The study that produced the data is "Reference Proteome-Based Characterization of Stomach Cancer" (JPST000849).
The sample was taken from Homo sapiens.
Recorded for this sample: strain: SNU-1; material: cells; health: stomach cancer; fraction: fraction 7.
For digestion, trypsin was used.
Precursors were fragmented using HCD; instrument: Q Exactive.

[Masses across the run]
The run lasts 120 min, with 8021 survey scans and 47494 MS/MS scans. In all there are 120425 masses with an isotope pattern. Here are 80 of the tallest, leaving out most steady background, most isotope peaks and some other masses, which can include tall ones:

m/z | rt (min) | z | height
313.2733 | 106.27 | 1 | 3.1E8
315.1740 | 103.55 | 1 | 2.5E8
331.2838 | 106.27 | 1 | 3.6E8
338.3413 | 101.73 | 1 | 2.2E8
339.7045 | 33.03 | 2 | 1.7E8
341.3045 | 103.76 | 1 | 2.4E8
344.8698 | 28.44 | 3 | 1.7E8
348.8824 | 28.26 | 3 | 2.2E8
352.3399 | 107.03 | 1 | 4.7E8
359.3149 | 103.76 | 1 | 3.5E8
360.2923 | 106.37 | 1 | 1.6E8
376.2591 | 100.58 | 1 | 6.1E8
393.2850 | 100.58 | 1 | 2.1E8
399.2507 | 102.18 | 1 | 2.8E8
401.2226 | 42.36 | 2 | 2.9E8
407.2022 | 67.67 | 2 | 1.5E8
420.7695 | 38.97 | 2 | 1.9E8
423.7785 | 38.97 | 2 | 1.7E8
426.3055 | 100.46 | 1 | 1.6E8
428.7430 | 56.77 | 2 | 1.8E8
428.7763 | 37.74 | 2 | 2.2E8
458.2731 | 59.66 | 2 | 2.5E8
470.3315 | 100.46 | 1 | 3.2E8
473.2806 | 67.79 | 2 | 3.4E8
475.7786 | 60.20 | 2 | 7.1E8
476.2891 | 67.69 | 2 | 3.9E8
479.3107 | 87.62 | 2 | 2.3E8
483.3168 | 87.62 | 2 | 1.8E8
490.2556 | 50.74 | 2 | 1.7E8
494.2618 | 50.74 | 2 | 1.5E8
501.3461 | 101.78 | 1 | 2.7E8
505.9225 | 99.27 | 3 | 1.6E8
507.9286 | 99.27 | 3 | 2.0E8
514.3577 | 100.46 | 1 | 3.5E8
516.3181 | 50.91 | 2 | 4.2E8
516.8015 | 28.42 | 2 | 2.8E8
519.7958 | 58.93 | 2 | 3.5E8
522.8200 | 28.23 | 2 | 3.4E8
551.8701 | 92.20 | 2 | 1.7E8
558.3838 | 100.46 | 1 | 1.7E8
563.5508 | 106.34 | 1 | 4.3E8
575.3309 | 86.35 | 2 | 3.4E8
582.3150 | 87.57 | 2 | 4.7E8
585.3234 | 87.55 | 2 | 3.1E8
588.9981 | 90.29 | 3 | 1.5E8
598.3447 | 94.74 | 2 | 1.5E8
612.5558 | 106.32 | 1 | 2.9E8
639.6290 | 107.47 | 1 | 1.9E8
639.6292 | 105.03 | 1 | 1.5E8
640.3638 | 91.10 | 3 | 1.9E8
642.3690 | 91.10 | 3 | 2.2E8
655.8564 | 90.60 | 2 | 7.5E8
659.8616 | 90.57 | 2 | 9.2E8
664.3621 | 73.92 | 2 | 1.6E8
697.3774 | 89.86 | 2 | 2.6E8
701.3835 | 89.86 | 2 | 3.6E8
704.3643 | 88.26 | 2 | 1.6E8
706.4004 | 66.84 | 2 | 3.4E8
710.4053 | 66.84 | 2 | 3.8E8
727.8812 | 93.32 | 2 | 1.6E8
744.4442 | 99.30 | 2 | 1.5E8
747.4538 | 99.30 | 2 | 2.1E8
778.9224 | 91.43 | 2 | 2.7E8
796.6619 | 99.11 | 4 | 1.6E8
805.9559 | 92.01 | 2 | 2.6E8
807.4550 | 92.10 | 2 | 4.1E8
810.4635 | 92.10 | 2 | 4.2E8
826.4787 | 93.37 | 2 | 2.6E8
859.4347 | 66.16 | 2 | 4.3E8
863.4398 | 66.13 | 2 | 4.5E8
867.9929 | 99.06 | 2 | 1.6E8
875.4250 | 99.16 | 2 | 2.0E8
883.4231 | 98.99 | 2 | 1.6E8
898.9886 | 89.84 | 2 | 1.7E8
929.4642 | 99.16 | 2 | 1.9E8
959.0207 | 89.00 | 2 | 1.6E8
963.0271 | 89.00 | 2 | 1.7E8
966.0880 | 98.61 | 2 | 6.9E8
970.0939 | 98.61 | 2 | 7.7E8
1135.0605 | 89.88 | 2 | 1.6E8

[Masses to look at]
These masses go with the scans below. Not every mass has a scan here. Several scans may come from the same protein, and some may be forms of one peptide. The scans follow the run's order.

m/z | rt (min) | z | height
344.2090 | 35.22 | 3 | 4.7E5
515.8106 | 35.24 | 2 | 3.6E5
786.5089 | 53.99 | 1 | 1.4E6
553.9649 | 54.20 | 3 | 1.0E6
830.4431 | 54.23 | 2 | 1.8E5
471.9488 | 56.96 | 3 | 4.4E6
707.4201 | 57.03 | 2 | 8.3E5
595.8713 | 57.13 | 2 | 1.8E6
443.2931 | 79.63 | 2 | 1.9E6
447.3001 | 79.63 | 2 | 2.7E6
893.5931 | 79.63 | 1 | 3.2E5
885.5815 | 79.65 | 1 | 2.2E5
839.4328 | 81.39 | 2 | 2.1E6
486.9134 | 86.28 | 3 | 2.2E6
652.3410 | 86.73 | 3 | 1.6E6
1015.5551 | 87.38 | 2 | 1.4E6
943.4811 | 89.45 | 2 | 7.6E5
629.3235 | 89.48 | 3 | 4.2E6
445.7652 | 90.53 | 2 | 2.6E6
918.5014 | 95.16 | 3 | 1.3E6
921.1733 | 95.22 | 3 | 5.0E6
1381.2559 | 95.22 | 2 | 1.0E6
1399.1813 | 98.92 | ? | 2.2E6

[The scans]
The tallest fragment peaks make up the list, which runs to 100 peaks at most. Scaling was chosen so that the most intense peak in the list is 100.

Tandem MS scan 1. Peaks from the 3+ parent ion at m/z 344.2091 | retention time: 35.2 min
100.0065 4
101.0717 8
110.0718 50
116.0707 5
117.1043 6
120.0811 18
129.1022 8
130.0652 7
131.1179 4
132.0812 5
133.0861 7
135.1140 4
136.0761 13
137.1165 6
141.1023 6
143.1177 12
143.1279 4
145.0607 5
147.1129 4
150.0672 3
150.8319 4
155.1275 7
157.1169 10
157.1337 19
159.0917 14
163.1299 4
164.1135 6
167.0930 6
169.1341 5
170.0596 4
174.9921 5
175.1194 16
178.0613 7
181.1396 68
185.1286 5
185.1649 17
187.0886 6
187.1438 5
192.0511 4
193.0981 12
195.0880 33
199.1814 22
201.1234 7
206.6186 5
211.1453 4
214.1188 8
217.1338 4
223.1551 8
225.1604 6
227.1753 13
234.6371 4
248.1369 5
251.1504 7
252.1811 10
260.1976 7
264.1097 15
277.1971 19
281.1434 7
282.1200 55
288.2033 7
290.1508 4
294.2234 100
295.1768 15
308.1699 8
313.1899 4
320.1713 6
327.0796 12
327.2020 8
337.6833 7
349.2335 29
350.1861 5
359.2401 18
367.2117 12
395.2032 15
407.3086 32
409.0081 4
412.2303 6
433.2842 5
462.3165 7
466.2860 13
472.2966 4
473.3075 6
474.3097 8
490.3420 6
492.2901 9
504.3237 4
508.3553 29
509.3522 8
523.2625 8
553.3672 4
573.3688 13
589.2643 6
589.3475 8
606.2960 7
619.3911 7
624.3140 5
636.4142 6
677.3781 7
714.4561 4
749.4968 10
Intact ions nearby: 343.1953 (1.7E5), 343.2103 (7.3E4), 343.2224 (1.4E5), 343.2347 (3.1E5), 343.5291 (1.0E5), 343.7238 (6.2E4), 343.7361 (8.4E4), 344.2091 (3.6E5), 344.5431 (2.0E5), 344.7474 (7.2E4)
Candidate sequences:
1. SGHIQTLLR(+6) - 0.99
Fragment annotation: 181.14 = y(1); 294.22 = y(2); 407.31 = y(3); 508.36 = y(4); 636.41 = y(5); 749.50 = y(6); 472.30 = y(8) 2+; 145.06 = b(2); 282.12 = b(3); 395.20 = b(4); 523.26 = b(5); 624.31 = b(6); 163.13 = y(1)-H2O; 164.11 = y(1)-NH3; 277.20 = y(2)-NH3; 490.34 = y(4)-H2O; 619.39 = y(5)-NH3; 264.11 = b(3)-H2O; 606.30 = b(6)-H2O; 367.21 = a(4); 167.09 = GH-CO internal; 195.09 = GH internal; 199.18 = LL-CO internal; 223.16 = HI-CO internal; 227.18 = LL internal; 251.15 = HI internal; 308.17 = GHI internal; 101.07 = Imm-Q; 110.07 = Imm-H

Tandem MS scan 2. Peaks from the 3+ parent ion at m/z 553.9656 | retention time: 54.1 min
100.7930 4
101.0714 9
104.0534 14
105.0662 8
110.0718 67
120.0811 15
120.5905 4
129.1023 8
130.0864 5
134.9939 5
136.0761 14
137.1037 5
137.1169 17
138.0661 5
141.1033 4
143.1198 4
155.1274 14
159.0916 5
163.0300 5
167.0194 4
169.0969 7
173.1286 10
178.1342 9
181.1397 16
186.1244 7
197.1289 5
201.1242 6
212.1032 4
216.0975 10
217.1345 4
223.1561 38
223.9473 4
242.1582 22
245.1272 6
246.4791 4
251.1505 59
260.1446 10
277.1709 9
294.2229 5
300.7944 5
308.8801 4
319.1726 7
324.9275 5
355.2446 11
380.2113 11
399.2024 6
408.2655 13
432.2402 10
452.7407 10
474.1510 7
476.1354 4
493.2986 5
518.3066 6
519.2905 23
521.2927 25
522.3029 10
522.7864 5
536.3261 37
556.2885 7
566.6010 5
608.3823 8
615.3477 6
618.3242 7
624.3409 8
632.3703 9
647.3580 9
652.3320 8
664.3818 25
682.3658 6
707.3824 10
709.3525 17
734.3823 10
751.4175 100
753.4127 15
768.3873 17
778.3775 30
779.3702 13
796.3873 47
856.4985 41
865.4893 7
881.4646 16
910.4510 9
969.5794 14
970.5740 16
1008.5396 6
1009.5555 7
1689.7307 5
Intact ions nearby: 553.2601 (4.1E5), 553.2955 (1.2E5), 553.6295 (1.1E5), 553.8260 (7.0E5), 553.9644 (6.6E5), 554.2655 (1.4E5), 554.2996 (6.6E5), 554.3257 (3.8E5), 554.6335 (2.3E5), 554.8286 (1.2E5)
Candidate sequences:
1. NR(+6)PFMGSISQQNIR(+6) - 0.99
Fragment annotation: 181.14 = y(1); 294.22 = y(2); 408.27 = y(3); 536.33 = y(4); 664.38 = y(5); 751.42 = y(6); 277.17 = b(2); 521.29 = b(4); 652.33 = b(5); 709.35 = b(6); 796.39 = b(7); 647.36 = y(5)-NH3; 734.38 = y(6)-NH3; 260.14 = b(2)-NH3; 130.09 = b(2)-H2O 2+; 778.38 = b(7)-H2O; 493.30 = a(4); 624.34 = a(5); 768.39 = a(7); 101.07 = Imm-Q; 104.05 = Imm-M; 120.08 = Imm-F

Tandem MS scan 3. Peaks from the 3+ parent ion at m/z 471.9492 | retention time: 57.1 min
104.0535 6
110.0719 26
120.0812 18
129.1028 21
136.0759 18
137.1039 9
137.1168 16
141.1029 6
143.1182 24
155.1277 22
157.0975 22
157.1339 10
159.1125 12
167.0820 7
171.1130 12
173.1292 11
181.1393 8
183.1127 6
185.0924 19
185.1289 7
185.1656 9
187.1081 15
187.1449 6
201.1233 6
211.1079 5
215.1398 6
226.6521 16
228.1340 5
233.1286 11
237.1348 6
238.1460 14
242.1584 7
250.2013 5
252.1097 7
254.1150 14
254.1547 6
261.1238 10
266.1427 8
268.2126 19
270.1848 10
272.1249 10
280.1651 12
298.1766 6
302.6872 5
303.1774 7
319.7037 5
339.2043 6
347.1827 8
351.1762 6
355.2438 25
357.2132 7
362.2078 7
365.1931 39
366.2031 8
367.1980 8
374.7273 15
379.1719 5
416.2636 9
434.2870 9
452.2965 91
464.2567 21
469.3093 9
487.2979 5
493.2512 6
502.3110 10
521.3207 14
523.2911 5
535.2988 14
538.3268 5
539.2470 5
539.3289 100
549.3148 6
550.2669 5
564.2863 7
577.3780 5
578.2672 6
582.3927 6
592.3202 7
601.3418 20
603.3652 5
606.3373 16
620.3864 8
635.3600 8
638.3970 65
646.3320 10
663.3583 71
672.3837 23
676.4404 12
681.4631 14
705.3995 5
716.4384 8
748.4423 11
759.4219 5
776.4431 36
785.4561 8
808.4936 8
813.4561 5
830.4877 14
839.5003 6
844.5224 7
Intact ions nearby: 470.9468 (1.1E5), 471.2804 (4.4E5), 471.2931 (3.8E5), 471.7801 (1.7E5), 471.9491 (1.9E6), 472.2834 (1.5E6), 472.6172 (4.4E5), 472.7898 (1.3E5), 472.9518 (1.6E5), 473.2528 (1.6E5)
Candidate sequences:
1. LNHVAAGLVSPSLK(+8) - 0.99
Fragment annotation: 155.13 = y(1); 268.21 = y(2); 355.24 = y(3); 452.30 = y(4); 226.65 = y(4) 2+; 539.33 = y(5); 638.40 = y(6); 319.70 = y(6) 2+; 228.13 = b(2); 365.19 = b(3); 535.30 = b(5); 606.34 = b(6); 663.36 = b(7); 776.44 = b(8); 137.12 = y(1)-H2O; 250.20 = y(2)-H2O; 434.29 = y(4)-H2O; 521.32 = y(5)-H2O; 620.39 = y(6)-H2O; 211.11 = b(2)-NH3; 347.18 = b(3)-H2O; 646.33 = b(7)-NH3; 759.42 = b(8)-NH3; 635.36 = a(7); 748.44 = a(8); 143.12 = VA-CO internal; 157.10 = SP-CO internal; 159.11 = VS-CO internal; 167.08 = SP-H2O internal; 171.11 = VA internal; 173.13 = SL-CO internal; 183.11 = SL-H2O internal; 185.09 = SP internal; 187.11 = VS internal; 201.12 = SL internal; 237.13 = HV internal; 252.11 = NH internal; 254.12 = SPS-H2O internal; 272.12 = SPS internal; 280.17 = PSL-H2O internal; 298.18 = PSL internal; 351.18 = NHV internal; 357.21 = GLVS internal; 110.07 = Imm-H

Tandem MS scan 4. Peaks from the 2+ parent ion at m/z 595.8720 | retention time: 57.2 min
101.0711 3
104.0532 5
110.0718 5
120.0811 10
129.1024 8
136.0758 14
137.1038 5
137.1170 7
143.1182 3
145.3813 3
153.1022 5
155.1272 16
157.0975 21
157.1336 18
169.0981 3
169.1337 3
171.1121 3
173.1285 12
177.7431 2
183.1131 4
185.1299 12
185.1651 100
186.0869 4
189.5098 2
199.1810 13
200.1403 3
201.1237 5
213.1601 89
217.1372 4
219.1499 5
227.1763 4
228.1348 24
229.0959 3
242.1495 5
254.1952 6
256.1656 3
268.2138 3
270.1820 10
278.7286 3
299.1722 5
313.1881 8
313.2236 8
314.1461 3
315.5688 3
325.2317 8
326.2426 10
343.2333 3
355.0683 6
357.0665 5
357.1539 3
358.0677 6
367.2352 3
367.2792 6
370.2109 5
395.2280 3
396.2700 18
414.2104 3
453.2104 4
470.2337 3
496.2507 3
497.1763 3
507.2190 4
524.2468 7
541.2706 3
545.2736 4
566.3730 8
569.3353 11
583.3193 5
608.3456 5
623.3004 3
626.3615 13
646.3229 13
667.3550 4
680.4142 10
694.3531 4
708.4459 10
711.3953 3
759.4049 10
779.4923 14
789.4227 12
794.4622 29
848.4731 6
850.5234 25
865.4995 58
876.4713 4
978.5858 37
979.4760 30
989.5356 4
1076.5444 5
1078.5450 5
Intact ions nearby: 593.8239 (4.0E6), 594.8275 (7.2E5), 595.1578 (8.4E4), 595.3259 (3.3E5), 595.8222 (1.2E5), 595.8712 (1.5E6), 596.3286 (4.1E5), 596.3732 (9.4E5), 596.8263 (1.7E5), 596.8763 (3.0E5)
Candidate sequences:
1. VLIANNGIAAVK(+8) - 0.99
Fragment annotation: 155.13 = y(1); 254.20 = y(2); 325.23 = y(3); 396.27 = y(4); 566.37 = y(6); 680.41 = y(7); 794.46 = y(8); 865.50 = y(9); 978.59 = y(10); 213.16 = b(2); 326.24 = b(3); 137.12 = y(1)-H2O; 848.47 = y(9)-NH3; 608.35 = b(6)-NH3; 185.17 = a(2); 143.12 = GI-CO internal; 157.13 = IA-CO internal; 171.11 = GI internal; 185.13 = IA internal; 186.09 = AN internal; 199.18 = LI-CO internal; 227.18 = LI internal; 242.15 = GIA internal; 256.17 = IAA internal; 299.17 = IAN internal; 313.19 = GIAA internal; 357.15 = ANNG internal

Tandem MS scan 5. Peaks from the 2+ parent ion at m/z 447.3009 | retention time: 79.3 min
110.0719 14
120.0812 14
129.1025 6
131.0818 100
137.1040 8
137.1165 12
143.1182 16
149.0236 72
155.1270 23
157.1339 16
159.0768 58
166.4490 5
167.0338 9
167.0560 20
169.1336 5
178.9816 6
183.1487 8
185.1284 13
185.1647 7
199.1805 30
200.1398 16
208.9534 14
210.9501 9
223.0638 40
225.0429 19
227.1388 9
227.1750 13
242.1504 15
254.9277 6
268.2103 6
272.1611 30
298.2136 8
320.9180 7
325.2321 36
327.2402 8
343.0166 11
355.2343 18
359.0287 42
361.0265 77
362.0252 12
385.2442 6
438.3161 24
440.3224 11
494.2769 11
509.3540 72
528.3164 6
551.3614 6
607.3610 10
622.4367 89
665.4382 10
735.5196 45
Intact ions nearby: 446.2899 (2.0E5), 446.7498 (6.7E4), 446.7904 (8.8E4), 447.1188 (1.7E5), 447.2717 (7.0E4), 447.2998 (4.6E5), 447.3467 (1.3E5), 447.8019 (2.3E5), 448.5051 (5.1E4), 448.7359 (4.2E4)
Candidate sequences:
1. SALLALGLK(+8) - 0.99
Fragment annotation: 155.13 = y(1); 268.21 = y(2); 325.23 = y(3); 438.32 = y(4); 509.35 = y(5); 622.44 = y(6); 735.52 = y(7); 159.08 = b(2); 272.16 = b(3); 385.24 = b(4); 137.12 = y(1)-H2O; 131.08 = a(2); 157.13 = AL-CO internal; 185.13 = AL internal; 199.18 = LL-CO internal; 227.18 = LL internal; 242.15 = ALG internal; 298.21 = ALL internal; 355.23 = LALG internal

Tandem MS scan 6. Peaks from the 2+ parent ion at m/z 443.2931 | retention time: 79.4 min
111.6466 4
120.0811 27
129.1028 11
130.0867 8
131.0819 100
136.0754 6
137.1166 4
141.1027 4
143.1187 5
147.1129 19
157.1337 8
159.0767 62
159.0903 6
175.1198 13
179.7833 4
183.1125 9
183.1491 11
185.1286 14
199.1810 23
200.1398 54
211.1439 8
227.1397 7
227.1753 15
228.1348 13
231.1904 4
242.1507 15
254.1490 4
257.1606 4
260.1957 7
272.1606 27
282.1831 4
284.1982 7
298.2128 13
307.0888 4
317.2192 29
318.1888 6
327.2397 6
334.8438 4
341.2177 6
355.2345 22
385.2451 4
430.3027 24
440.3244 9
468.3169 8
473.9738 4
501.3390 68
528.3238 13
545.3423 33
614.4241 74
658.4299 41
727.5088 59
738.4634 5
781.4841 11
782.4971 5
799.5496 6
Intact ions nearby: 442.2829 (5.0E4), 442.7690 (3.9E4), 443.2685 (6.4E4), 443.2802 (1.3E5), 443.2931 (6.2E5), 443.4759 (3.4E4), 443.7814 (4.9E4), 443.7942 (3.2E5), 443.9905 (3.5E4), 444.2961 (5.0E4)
Against scan 5, this peptide measures about 8.02 Da lighter. Shared peaks include that scan's b(2), b(3) and b(4). Shifted by that mass: scan 5's y(1) to 147.11, y(2) to 260.20, y(3) to 317.22, y(4) to 430.30, y(5) to 501.34.
Candidate sequences:
1. SALLALGLK - 0.99
Fragment annotation: 147.11 = y(1); 260.20 = y(2); 317.22 = y(3); 430.30 = y(4); 501.34 = y(5); 614.42 = y(6); 727.51 = y(7); 159.08 = b(2); 272.16 = b(3); 385.25 = b(4); 129.10 = y(1)-H2O; 130.09 = y(1)-NH3; 254.15 = b(3)-H2O; 131.08 = a(2); 157.13 = AL-CO internal; 185.13 = AL internal; 199.18 = LL-CO internal; 227.18 = LL internal; 242.15 = ALG internal; 284.20 = LGL internal; 298.21 = ALL internal; 355.23 = LALG internal

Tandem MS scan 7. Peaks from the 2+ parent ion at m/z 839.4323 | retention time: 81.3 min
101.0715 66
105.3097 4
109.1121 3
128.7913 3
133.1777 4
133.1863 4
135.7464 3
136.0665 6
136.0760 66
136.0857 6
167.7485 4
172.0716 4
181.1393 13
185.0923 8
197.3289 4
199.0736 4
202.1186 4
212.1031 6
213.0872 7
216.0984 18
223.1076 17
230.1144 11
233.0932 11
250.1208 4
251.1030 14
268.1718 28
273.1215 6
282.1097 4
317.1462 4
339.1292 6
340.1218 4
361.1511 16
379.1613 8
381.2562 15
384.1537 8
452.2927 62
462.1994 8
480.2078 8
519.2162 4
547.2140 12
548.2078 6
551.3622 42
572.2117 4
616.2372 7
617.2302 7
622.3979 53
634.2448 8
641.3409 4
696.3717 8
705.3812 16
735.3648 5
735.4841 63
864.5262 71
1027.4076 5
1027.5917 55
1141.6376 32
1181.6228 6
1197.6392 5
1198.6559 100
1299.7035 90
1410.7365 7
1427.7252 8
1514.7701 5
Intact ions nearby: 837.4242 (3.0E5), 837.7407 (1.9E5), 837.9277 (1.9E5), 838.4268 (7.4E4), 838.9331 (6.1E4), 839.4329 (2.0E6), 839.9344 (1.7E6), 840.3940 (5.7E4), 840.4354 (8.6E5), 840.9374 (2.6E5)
Candidate sequences:
1. YSQTGNYELAVALSR(+6) - 0.99
Fragment annotation: 181.14 = y(1); 268.17 = y(2); 381.26 = y(3); 452.29 = y(4); 551.36 = y(5); 622.40 = y(6); 735.48 = y(7); 864.53 = y(8); 1027.59 = y(9); 1141.64 = y(10); 1198.66 = y(11); 1299.70 = y(12); 251.10 = b(2); 379.16 = b(3); 480.21 = b(4); 1181.62 = y(11)-NH3; 1410.74 = y(13)-NH3; 705.38 = y(13)-H2O 2+; 233.09 = b(2)-H2O; 361.15 = b(3)-H2O; 462.20 = b(4)-H2O; 519.22 = b(5)-H2O; 634.24 = b(6)-NH3; 223.11 = a(2); 172.07 = GN internal; 202.12 = QT-CO internal; 212.10 = QT-H2O internal; 216.10 = SQ internal; 230.11 = QT internal; 273.12 = TGN internal; 317.15 = SQT internal; 101.07 = Imm-Q; 136.08 = Imm-Y

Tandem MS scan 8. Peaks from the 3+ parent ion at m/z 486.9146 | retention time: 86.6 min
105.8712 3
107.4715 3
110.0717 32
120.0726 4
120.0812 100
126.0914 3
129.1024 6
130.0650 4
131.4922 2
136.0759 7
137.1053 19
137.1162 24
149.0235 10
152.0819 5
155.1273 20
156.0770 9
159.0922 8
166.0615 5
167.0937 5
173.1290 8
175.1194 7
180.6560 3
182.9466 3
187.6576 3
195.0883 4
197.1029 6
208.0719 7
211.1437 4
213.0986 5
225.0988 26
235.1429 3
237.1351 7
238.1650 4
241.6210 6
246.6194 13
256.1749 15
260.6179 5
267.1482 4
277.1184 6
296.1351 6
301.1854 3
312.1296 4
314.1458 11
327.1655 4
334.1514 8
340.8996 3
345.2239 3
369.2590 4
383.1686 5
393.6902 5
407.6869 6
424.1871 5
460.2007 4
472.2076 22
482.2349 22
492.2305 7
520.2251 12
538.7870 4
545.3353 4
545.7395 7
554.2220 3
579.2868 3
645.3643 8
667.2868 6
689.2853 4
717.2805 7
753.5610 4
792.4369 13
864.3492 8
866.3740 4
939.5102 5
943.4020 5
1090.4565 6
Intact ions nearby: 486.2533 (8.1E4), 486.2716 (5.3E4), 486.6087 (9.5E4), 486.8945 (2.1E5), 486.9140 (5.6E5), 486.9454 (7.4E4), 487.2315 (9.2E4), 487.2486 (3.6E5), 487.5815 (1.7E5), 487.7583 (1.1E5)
Candidate sequences:
1. SHSAHFFEFLTK(+8) - 0.99
Fragment annotation: 155.13 = y(1); 256.17 = y(2); 369.26 = y(3); 645.36 = y(5); 792.44 = y(6); 939.51 = y(7); 538.79 = y(8) 2+; 225.10 = b(2); 312.13 = b(3); 383.17 = b(4); 520.23 = b(5); 260.62 = b(5) 2+; 667.29 = b(6); 334.15 = b(6) 2+; 407.69 = b(7) 2+; 943.40 = b(8); 472.21 = b(8) 2+; 1090.46 = b(9); 545.74 = b(9) 2+; 137.12 = y(1)-H2O; 238.17 = y(2)-H2O; 197.10 = a(2); 492.23 = a(5); 277.12 = FE internal; 296.14 = HSA internal; 424.19 = FFE internal; 110.07 = Imm-H; 120.08 = Imm-F

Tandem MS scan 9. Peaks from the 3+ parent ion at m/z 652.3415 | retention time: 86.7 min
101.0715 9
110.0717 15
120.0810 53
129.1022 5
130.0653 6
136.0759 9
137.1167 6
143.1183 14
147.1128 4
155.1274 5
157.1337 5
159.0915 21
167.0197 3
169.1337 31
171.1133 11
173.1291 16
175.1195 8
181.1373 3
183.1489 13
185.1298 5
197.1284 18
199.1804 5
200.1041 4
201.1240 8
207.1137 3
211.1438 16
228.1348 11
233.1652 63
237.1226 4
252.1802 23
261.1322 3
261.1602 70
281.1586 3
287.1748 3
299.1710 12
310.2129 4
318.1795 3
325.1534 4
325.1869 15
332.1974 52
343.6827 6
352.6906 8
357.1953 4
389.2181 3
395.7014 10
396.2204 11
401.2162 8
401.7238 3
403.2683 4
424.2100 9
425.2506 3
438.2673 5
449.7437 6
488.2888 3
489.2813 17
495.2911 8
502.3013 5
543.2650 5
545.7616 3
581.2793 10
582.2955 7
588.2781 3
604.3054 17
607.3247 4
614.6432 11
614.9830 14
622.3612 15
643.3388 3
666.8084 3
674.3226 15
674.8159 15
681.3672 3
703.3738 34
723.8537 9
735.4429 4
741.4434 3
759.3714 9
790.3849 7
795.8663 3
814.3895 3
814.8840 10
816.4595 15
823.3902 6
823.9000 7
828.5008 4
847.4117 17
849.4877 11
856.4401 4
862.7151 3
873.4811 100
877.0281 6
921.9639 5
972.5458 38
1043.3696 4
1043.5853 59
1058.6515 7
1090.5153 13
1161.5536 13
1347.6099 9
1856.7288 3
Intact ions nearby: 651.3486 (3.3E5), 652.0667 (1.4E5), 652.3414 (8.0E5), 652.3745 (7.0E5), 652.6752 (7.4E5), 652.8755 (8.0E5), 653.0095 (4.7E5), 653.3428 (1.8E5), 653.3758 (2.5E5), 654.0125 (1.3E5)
Candidate sequences:
1. IPVQAVWAGWGHASENPK(+8) - 0.99
Fragment annotation: 155.13 = y(1); 252.18 = y(2); 582.30 = y(5); 790.38 = y(7); 395.70 = y(7) 2+; 847.41 = y(8); 424.21 = y(8) 2+; 1090.52 = y(10); 545.76 = y(10) 2+; 1161.55 = y(11); 581.28 = y(11) 2+; 1347.61 = y(12); 674.32 = y(12) 2+; 723.85 = y(13) 2+; 759.37 = y(14) 2+; 823.39 = y(15) 2+; 614.64 = y(17) 3+; 211.14 = b(2); 310.21 = b(3); 438.27 = b(4); 137.12 = y(1)-H2O; 814.39 = y(15)-H2O 2+; 814.88 = y(15)-NH3 2+; 183.15 = a(2); 299.17 = VQA internal; 325.19 = PVQ internal; 396.22 = PVQA internal; 495.29 = PVQAV internal; 681.37 = PVQAVW internal; 101.07 = Imm-Q; 110.07 = Imm-H; 159.09 = Imm-W; 614.98 = y(17) 3+ 13C

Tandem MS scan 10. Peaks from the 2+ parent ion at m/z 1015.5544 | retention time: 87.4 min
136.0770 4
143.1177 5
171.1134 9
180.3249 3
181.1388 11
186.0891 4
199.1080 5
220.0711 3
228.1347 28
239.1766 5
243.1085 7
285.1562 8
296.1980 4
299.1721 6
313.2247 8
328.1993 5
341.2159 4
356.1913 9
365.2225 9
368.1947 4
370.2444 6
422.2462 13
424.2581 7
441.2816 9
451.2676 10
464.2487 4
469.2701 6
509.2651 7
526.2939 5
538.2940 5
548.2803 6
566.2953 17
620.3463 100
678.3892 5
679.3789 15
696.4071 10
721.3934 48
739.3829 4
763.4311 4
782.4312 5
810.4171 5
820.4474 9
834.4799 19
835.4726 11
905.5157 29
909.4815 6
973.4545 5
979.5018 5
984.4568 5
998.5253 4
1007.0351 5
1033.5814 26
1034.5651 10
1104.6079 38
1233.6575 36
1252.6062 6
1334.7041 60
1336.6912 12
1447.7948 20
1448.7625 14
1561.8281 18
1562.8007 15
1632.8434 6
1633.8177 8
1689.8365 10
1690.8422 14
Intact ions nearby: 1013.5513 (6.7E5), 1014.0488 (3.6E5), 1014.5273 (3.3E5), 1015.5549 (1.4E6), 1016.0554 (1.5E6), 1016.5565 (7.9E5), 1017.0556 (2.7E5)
Candidate sequences:
1. GLGLGANLTEAQALTPTGPSR(+6) - 0.99
Fragment annotation: 181.14 = y(1); 365.22 = y(3); 422.25 = y(4); 620.35 = y(6); 721.39 = y(7); 834.48 = y(8); 905.52 = y(9); 1033.58 = y(10); 1104.61 = y(11); 1233.66 = y(12); 1334.70 = y(13); 1447.79 = y(14); 1561.83 = y(15); 1632.84 = y(16); 171.11 = b(2); 228.13 = b(3); 341.22 = b(4); 469.27 = b(6); 696.41 = b(8); 451.27 = b(6)-H2O; 566.30 = b(7)-NH3; 678.39 = b(8)-H2O; 679.38 = b(8)-NH3; 909.48 = b(10)-NH3; 143.12 = a(2); 313.22 = a(4); 441.28 = a(6); 1007.04 = p-NH3 2+; 186.09 = AN internal; 199.11 = TP internal; 243.11 = GAN internal; 299.17 = ANL internal; 356.19 = LGAN internal

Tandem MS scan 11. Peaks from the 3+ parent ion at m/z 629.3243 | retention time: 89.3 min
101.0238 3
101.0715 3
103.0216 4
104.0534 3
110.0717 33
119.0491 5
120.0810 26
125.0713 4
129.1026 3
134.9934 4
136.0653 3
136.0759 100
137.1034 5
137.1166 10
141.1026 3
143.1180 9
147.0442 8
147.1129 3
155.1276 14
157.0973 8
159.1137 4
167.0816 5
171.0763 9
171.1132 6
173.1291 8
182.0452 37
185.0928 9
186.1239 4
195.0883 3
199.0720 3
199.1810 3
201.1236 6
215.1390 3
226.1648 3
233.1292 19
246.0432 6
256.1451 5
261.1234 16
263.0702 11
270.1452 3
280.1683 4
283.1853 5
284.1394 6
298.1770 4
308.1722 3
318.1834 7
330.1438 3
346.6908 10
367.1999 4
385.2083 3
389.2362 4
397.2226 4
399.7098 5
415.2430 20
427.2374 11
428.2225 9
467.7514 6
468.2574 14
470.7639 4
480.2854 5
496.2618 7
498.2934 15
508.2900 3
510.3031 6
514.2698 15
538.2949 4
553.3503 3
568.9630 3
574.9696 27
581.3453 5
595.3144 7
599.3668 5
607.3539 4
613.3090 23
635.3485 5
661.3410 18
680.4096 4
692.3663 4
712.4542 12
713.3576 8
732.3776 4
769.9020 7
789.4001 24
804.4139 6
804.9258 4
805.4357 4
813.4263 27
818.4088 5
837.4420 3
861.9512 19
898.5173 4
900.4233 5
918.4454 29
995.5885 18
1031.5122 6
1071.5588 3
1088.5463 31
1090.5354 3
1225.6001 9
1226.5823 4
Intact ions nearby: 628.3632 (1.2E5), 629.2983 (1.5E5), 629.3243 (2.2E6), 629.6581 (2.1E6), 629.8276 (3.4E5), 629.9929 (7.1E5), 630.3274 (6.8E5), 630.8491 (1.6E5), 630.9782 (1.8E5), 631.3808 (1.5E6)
Candidate sequences:
1. YPSLSLHGIEGAFSGSGAK(+8) - 0.99
Fragment annotation: 155.13 = y(1); 226.16 = y(2); 283.19 = y(3); 427.24 = y(5); 514.27 = y(6); 661.34 = y(7); 732.38 = y(8); 789.40 = y(9); 918.45 = y(10); 1031.51 = y(11); 1088.55 = y(12); 713.36 = y(15) 2+; 769.90 = y(16) 2+; 813.43 = y(17) 2+; 861.95 = y(18) 2+; 574.97 = y(18) 3+; 261.12 = b(2); 399.71 = b(7) 2+; 428.22 = b(8) 2+; 1225.60 = b(12); 613.31 = b(12) 2+; 137.12 = y(1)-H2O; 496.26 = y(6)-H2O; 900.42 = y(10)-H2O; 804.41 = y(17)-H2O 2+; 330.14 = b(3)-H2O; 233.13 = a(2); 143.12 = GI-CO internal; 157.10 = PS-CO internal; 167.08 = PS-H2O internal; 171.11 = GI internal; 173.13 = SL-CO internal; 185.09 = PS internal; 195.09 = HG internal; 201.12 = SL internal; 298.18 = PSL internal; 308.17 = LHG internal; 385.21 = PSLS internal; 498.29 = PSLSL internal; 635.35 = PSLSLH internal; 110.07 = Imm-H; 120.08 = Imm-F; 136.08 = Imm-Y

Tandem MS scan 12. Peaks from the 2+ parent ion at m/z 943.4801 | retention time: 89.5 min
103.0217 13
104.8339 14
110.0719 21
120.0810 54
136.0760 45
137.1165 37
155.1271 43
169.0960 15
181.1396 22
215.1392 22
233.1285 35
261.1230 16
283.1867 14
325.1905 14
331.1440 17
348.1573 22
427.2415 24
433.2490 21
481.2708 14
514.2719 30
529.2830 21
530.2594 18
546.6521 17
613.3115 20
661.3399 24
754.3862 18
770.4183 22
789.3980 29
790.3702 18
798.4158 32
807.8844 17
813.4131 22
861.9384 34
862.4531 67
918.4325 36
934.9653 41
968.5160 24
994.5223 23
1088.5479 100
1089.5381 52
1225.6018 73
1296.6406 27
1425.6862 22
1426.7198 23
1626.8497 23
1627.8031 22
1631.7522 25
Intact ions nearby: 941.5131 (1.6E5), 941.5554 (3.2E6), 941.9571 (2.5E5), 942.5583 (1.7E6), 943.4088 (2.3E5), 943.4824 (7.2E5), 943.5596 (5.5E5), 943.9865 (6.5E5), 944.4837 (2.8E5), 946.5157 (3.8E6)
The same neutral mass as scan 11, at another charge and at about the same time. Shared peaks include scan 11's y(5), y(6), y(7), y(9), y(10), y(12), y(17) 2+ and y(18) 2+.
Candidate sequences:
1. YPSLSLHGIEGAFSGSGAK(+8) - 0.99
Fragment annotation: 155.13 = y(1); 283.19 = y(3); 427.24 = y(5); 514.27 = y(6); 661.34 = y(7); 789.40 = y(9); 918.43 = y(10); 1088.55 = y(12); 813.41 = y(17) 2+; 861.94 = y(18) 2+; 261.12 = b(2); 348.16 = b(3); 798.42 = b(7); 968.52 = b(9); 1225.60 = b(12); 613.31 = b(12) 2+; 137.12 = y(1)-H2O; 530.26 = b(5)-H2O; 233.13 = a(2); 770.42 = a(7); 934.97 = p-NH3 2+; 110.07 = Imm-H; 120.08 = Imm-F; 136.08 = Imm-Y

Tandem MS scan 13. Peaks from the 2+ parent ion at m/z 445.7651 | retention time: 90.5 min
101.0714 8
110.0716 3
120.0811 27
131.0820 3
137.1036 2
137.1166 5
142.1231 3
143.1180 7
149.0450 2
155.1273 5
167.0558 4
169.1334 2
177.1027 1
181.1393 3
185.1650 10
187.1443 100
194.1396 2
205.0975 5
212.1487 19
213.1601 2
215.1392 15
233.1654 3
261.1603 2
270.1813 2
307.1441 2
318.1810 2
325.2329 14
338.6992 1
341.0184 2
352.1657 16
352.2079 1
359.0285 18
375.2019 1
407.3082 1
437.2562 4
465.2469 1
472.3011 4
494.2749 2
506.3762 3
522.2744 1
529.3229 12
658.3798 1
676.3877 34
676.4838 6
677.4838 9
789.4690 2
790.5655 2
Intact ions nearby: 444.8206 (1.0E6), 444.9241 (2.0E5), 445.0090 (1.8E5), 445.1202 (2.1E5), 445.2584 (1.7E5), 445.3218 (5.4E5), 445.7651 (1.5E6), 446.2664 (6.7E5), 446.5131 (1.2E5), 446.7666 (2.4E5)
Candidate sequences:
1. TLFGFLGK(+8) - 0.99
Fragment annotation: 155.13 = y(1); 212.15 = y(2); 325.23 = y(3); 472.30 = y(4); 529.32 = y(5); 676.39 = y(6); 338.70 = y(6) 2+; 789.47 = y(7); 215.14 = b(2); 137.12 = y(1)-H2O; 194.14 = y(2)-H2O; 187.14 = a(2); 437.26 = p-NH3 2+; 177.10 = FG-CO internal; 205.10 = FG internal; 233.17 = LF-CO internal; 261.16 = LF internal; 318.18 = LFG internal; 352.17 = FGF internal; 375.20 = GFLG internal; 465.25 = LFGF internal; 120.08 = Imm-F

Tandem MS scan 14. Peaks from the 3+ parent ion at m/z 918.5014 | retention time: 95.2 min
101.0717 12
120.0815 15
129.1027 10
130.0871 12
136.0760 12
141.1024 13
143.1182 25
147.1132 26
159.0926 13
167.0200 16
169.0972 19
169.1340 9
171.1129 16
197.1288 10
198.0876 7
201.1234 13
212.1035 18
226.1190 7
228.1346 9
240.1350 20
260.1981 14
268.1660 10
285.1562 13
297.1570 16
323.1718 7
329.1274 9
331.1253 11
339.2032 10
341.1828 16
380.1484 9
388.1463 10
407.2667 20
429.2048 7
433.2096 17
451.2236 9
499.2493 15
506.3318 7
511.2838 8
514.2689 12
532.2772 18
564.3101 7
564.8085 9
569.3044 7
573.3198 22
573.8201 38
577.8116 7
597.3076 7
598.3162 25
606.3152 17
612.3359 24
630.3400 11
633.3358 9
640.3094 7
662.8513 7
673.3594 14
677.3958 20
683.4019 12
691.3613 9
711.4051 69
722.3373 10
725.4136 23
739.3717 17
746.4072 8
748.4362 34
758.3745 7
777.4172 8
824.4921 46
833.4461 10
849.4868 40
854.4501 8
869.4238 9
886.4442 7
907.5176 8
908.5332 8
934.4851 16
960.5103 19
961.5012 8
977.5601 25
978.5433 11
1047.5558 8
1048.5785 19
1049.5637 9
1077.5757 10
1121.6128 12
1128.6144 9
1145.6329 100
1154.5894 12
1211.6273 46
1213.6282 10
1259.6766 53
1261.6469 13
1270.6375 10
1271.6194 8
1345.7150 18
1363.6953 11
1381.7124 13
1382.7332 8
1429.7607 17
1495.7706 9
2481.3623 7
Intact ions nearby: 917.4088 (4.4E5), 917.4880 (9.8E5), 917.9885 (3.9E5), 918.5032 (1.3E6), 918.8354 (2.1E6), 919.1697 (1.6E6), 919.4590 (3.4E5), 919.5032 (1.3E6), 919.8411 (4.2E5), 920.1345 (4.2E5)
Candidate sequences:
1. VPAATSAIITNDGIGINPAQTAGNVFLK - 0.98
Fragment annotation: 147.11 = y(1); 260.20 = y(2); 407.27 = y(3); 506.33 = y(4); 677.40 = y(6); 748.44 = y(7); 849.49 = y(8); 1048.58 = y(10); 1145.63 = y(11); 573.32 = y(11) 2+; 1259.68 = y(12); 630.34 = y(12) 2+; 197.13 = b(2); 268.17 = b(3); 339.20 = b(4); 598.32 = b(7); 711.41 = b(8); 824.49 = b(9); 1211.63 = b(13); 129.10 = y(1)-H2O; 130.09 = y(1)-NH3; 960.51 = y(9)-NH3; 1128.61 = y(11)-NH3; 564.31 = y(11)-H2O 2+; 564.81 = y(11)-NH3 2+; 907.52 = b(10)-H2O; 169.13 = a(2); 141.10 = PA-CO internal; 143.12 = GI-CO internal; 169.10 = PA internal; 171.11 = GI internal; 212.10 = NP internal; 228.13 = IN internal; 240.14 = PAA internal; 285.16 = GIN internal; 297.16 = PAQ internal; 331.13 = TND internal; 341.18 = PAAT internal; 388.15 = TNDG internal; 499.25 = PAATSA internal; 101.07 = Imm-Q; 120.08 = Imm-F

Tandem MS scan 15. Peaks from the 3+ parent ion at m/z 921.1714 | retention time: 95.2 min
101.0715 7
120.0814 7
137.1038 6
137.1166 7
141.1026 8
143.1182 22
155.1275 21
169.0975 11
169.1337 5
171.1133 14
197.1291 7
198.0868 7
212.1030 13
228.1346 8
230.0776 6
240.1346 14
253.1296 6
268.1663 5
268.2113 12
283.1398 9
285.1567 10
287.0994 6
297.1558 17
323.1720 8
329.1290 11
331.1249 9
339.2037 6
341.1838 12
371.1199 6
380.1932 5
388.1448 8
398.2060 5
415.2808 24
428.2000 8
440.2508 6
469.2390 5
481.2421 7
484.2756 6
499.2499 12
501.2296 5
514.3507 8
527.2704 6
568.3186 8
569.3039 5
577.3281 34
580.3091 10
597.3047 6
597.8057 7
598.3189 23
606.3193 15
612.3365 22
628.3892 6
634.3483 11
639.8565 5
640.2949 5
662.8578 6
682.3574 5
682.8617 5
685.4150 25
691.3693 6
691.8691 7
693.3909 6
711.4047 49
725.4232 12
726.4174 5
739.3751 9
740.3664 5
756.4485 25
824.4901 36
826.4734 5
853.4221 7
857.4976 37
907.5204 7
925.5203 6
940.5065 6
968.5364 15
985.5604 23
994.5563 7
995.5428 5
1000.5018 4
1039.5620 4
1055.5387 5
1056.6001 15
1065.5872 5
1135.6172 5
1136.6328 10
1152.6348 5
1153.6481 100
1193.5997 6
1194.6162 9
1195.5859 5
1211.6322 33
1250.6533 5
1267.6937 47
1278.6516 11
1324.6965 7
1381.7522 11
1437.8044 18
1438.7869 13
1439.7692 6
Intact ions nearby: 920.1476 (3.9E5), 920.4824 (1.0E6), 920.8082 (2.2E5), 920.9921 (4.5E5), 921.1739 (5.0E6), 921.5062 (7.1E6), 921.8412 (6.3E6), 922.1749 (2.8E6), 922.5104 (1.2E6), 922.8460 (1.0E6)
Against scan 14, this peptide measures about 8.01 Da heavier. Recurring here: scan 14's b(2), b(3), b(4), b(7), b(8), b(9) and b(13). Moved by the same mass: that scan's y(1) to 155.13, y(2) to 268.21, y(3) to 415.28, y(4) to 514.35, y(6) to 685.42.
Candidate sequences:
1. VPAATSAIITNDGIGINPAQTAGNVFLK(+8) - 0.98
Fragment annotation: 155.13 = y(1); 268.21 = y(2); 415.28 = y(3); 514.35 = y(4); 628.39 = y(5); 685.42 = y(6); 756.45 = y(7); 857.50 = y(8); 985.56 = y(9); 1056.60 = y(10); 1153.65 = y(11); 577.33 = y(11) 2+; 1267.69 = y(12); 634.35 = y(12) 2+; 1437.80 = y(14); 197.13 = b(2); 268.17 = b(3); 339.20 = b(4); 440.25 = b(5); 598.32 = b(7); 711.40 = b(8); 824.49 = b(9); 1211.63 = b(13); 1381.75 = b(15); 137.12 = y(1)-H2O; 968.54 = y(9)-NH3; 484.28 = y(9)-H2O 2+; 1136.63 = y(11)-NH3; 568.32 = y(11)-H2O 2+; 1250.65 = y(12)-NH3; 1152.63 = y(23)-H2O 2+; 580.31 = b(7)-H2O; 693.39 = b(8)-H2O; 907.52 = b(10)-H2O; 1194.62 = b(13)-NH3; 169.13 = a(2); 141.10 = PA-CO internal; 143.12 = GI-CO internal; 169.10 = PA internal; 171.11 = GI internal; 212.10 = NP internal; 228.13 = IN internal; 230.08 = ND internal; 240.13 = PAA internal; 283.14 = NPA internal; 285.16 = GIN internal; 287.10 = NDG internal; 297.16 = PAQ internal; 331.12 = TND internal; 341.18 = PAAT internal; 388.14 = TNDG internal; 398.21 = PAQT internal; 469.24 = PAQTA internal; 499.25 = PAATSA internal; 101.07 = Imm-Q; 120.08 = Imm-F

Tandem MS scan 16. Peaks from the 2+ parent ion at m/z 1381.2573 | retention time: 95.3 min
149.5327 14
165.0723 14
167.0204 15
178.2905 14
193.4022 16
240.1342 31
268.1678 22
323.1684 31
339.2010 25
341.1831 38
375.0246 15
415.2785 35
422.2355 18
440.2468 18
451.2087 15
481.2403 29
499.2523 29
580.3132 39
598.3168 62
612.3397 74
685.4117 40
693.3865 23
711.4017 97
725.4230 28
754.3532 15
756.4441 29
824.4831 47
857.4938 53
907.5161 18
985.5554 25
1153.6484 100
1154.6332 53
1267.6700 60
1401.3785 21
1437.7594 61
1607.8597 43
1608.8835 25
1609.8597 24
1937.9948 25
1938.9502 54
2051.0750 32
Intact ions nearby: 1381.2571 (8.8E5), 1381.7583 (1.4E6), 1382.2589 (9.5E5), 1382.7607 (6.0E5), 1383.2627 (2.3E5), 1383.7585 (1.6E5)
Same neutral mass as scan 15, in a different charge state and at about the same time. The peaks in common include that scan's b(9), y(3), y(6), y(7), y(8), y(9), y(11) and y(12).
Candidate sequences:
1. VPAATSAIITNDGIGINPAQTAGNVFLK(+8) - 0.90
Fragment annotation: 415.28 = y(3); 685.41 = y(6); 756.44 = y(7); 857.49 = y(8); 985.56 = y(9); 1153.65 = y(11); 1267.67 = y(12); 1937.99 = y(19); 2051.08 = y(20); 268.17 = b(3); 339.20 = b(4); 440.25 = b(5); 598.32 = b(7); 711.40 = b(8); 824.48 = b(9); 1608.88 = b(17); 422.24 = b(5)-H2O; 580.31 = b(7)-H2O; 693.39 = b(8)-H2O; 907.52 = b(10)-H2O; 240.13 = PAA internal; 341.18 = PAAT internal; 499.25 = PAATSA internal

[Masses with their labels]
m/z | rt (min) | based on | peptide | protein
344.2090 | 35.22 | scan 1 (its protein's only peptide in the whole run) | SGHIQTLLR(+6) | TMED5 (rests on one peptide)
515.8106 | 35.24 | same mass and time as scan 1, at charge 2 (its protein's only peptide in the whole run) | SGHIQTLLR(+6) | TMED5 (rests on one peptide)
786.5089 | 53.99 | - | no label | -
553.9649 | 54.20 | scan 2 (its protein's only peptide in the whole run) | NR(+6)PFMGSISQQNIR(+6) | PIH1D1 (rests on one peptide)
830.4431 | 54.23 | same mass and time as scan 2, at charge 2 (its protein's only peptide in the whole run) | NR(+6)PFMGSISQQNIR(+6) | PIH1D1 (rests on one peptide)
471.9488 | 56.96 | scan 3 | LNHVAAGLVSPSLK(+8) | SRSF11
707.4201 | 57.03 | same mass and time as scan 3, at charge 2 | LNHVAAGLVSPSLK(+8) | SRSF11
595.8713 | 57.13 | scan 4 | VLIANNGIAAVK(+8) | ACACA (or a close relative)
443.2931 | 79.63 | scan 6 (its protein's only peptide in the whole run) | SALLALGLK | SF3A3 (rests on one peptide)
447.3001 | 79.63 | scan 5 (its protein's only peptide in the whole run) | SALLALGLK(+8) | SF3A3 (rests on one peptide)
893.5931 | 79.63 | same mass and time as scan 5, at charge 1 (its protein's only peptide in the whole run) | SALLALGLK(+8) | SF3A3 (rests on one peptide)
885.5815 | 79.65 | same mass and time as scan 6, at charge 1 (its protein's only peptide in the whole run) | SALLALGLK | SF3A3 (rests on one peptide)
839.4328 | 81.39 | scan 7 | YSQTGNYELAVALSR(+6) | DDOST
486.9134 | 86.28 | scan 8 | SHSAHFFEFLTK(+8) | DDT (or a close relative)
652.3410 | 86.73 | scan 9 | IPVQAVWAGWGHASENPK(+8) | ACACA (or a close relative)
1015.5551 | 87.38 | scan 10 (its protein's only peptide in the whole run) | GLGLGANLTEAQALTPTGPSR(+6) | GPKOW (rests on one peptide)
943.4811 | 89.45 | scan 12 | YPSLSLHGIEGAFSGSGAK(+8) | CNDP2
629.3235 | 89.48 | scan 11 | YPSLSLHGIEGAFSGSGAK(+8) | CNDP2
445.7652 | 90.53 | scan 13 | TLFGFLGK(+8) | SRSF11
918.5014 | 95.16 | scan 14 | VPAATSAIITNDGIGINPAQTAGNVFLK | UFM1
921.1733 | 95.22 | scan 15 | VPAATSAIITNDGIGINPAQTAGNVFLK(+8) | UFM1
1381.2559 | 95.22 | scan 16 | VPAATSAIITNDGIGINPAQTAGNVFLK(+8) | UFM1
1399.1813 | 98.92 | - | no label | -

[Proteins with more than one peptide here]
- Scans 3 and 13: 2 peptides of Serine/arginine-rich splicing factor 11 (SRSF11, Q05519). These scans cover residues 51-58 and 198-211 of its 484 residues.
- Scans 4 and 9: 2 peptides of Acetyl-CoA carboxylase 1 (ACACA, Q13085). These scans cover residues 121-132 and 200-217 of its 2346 residues. Each could also come from a close relative.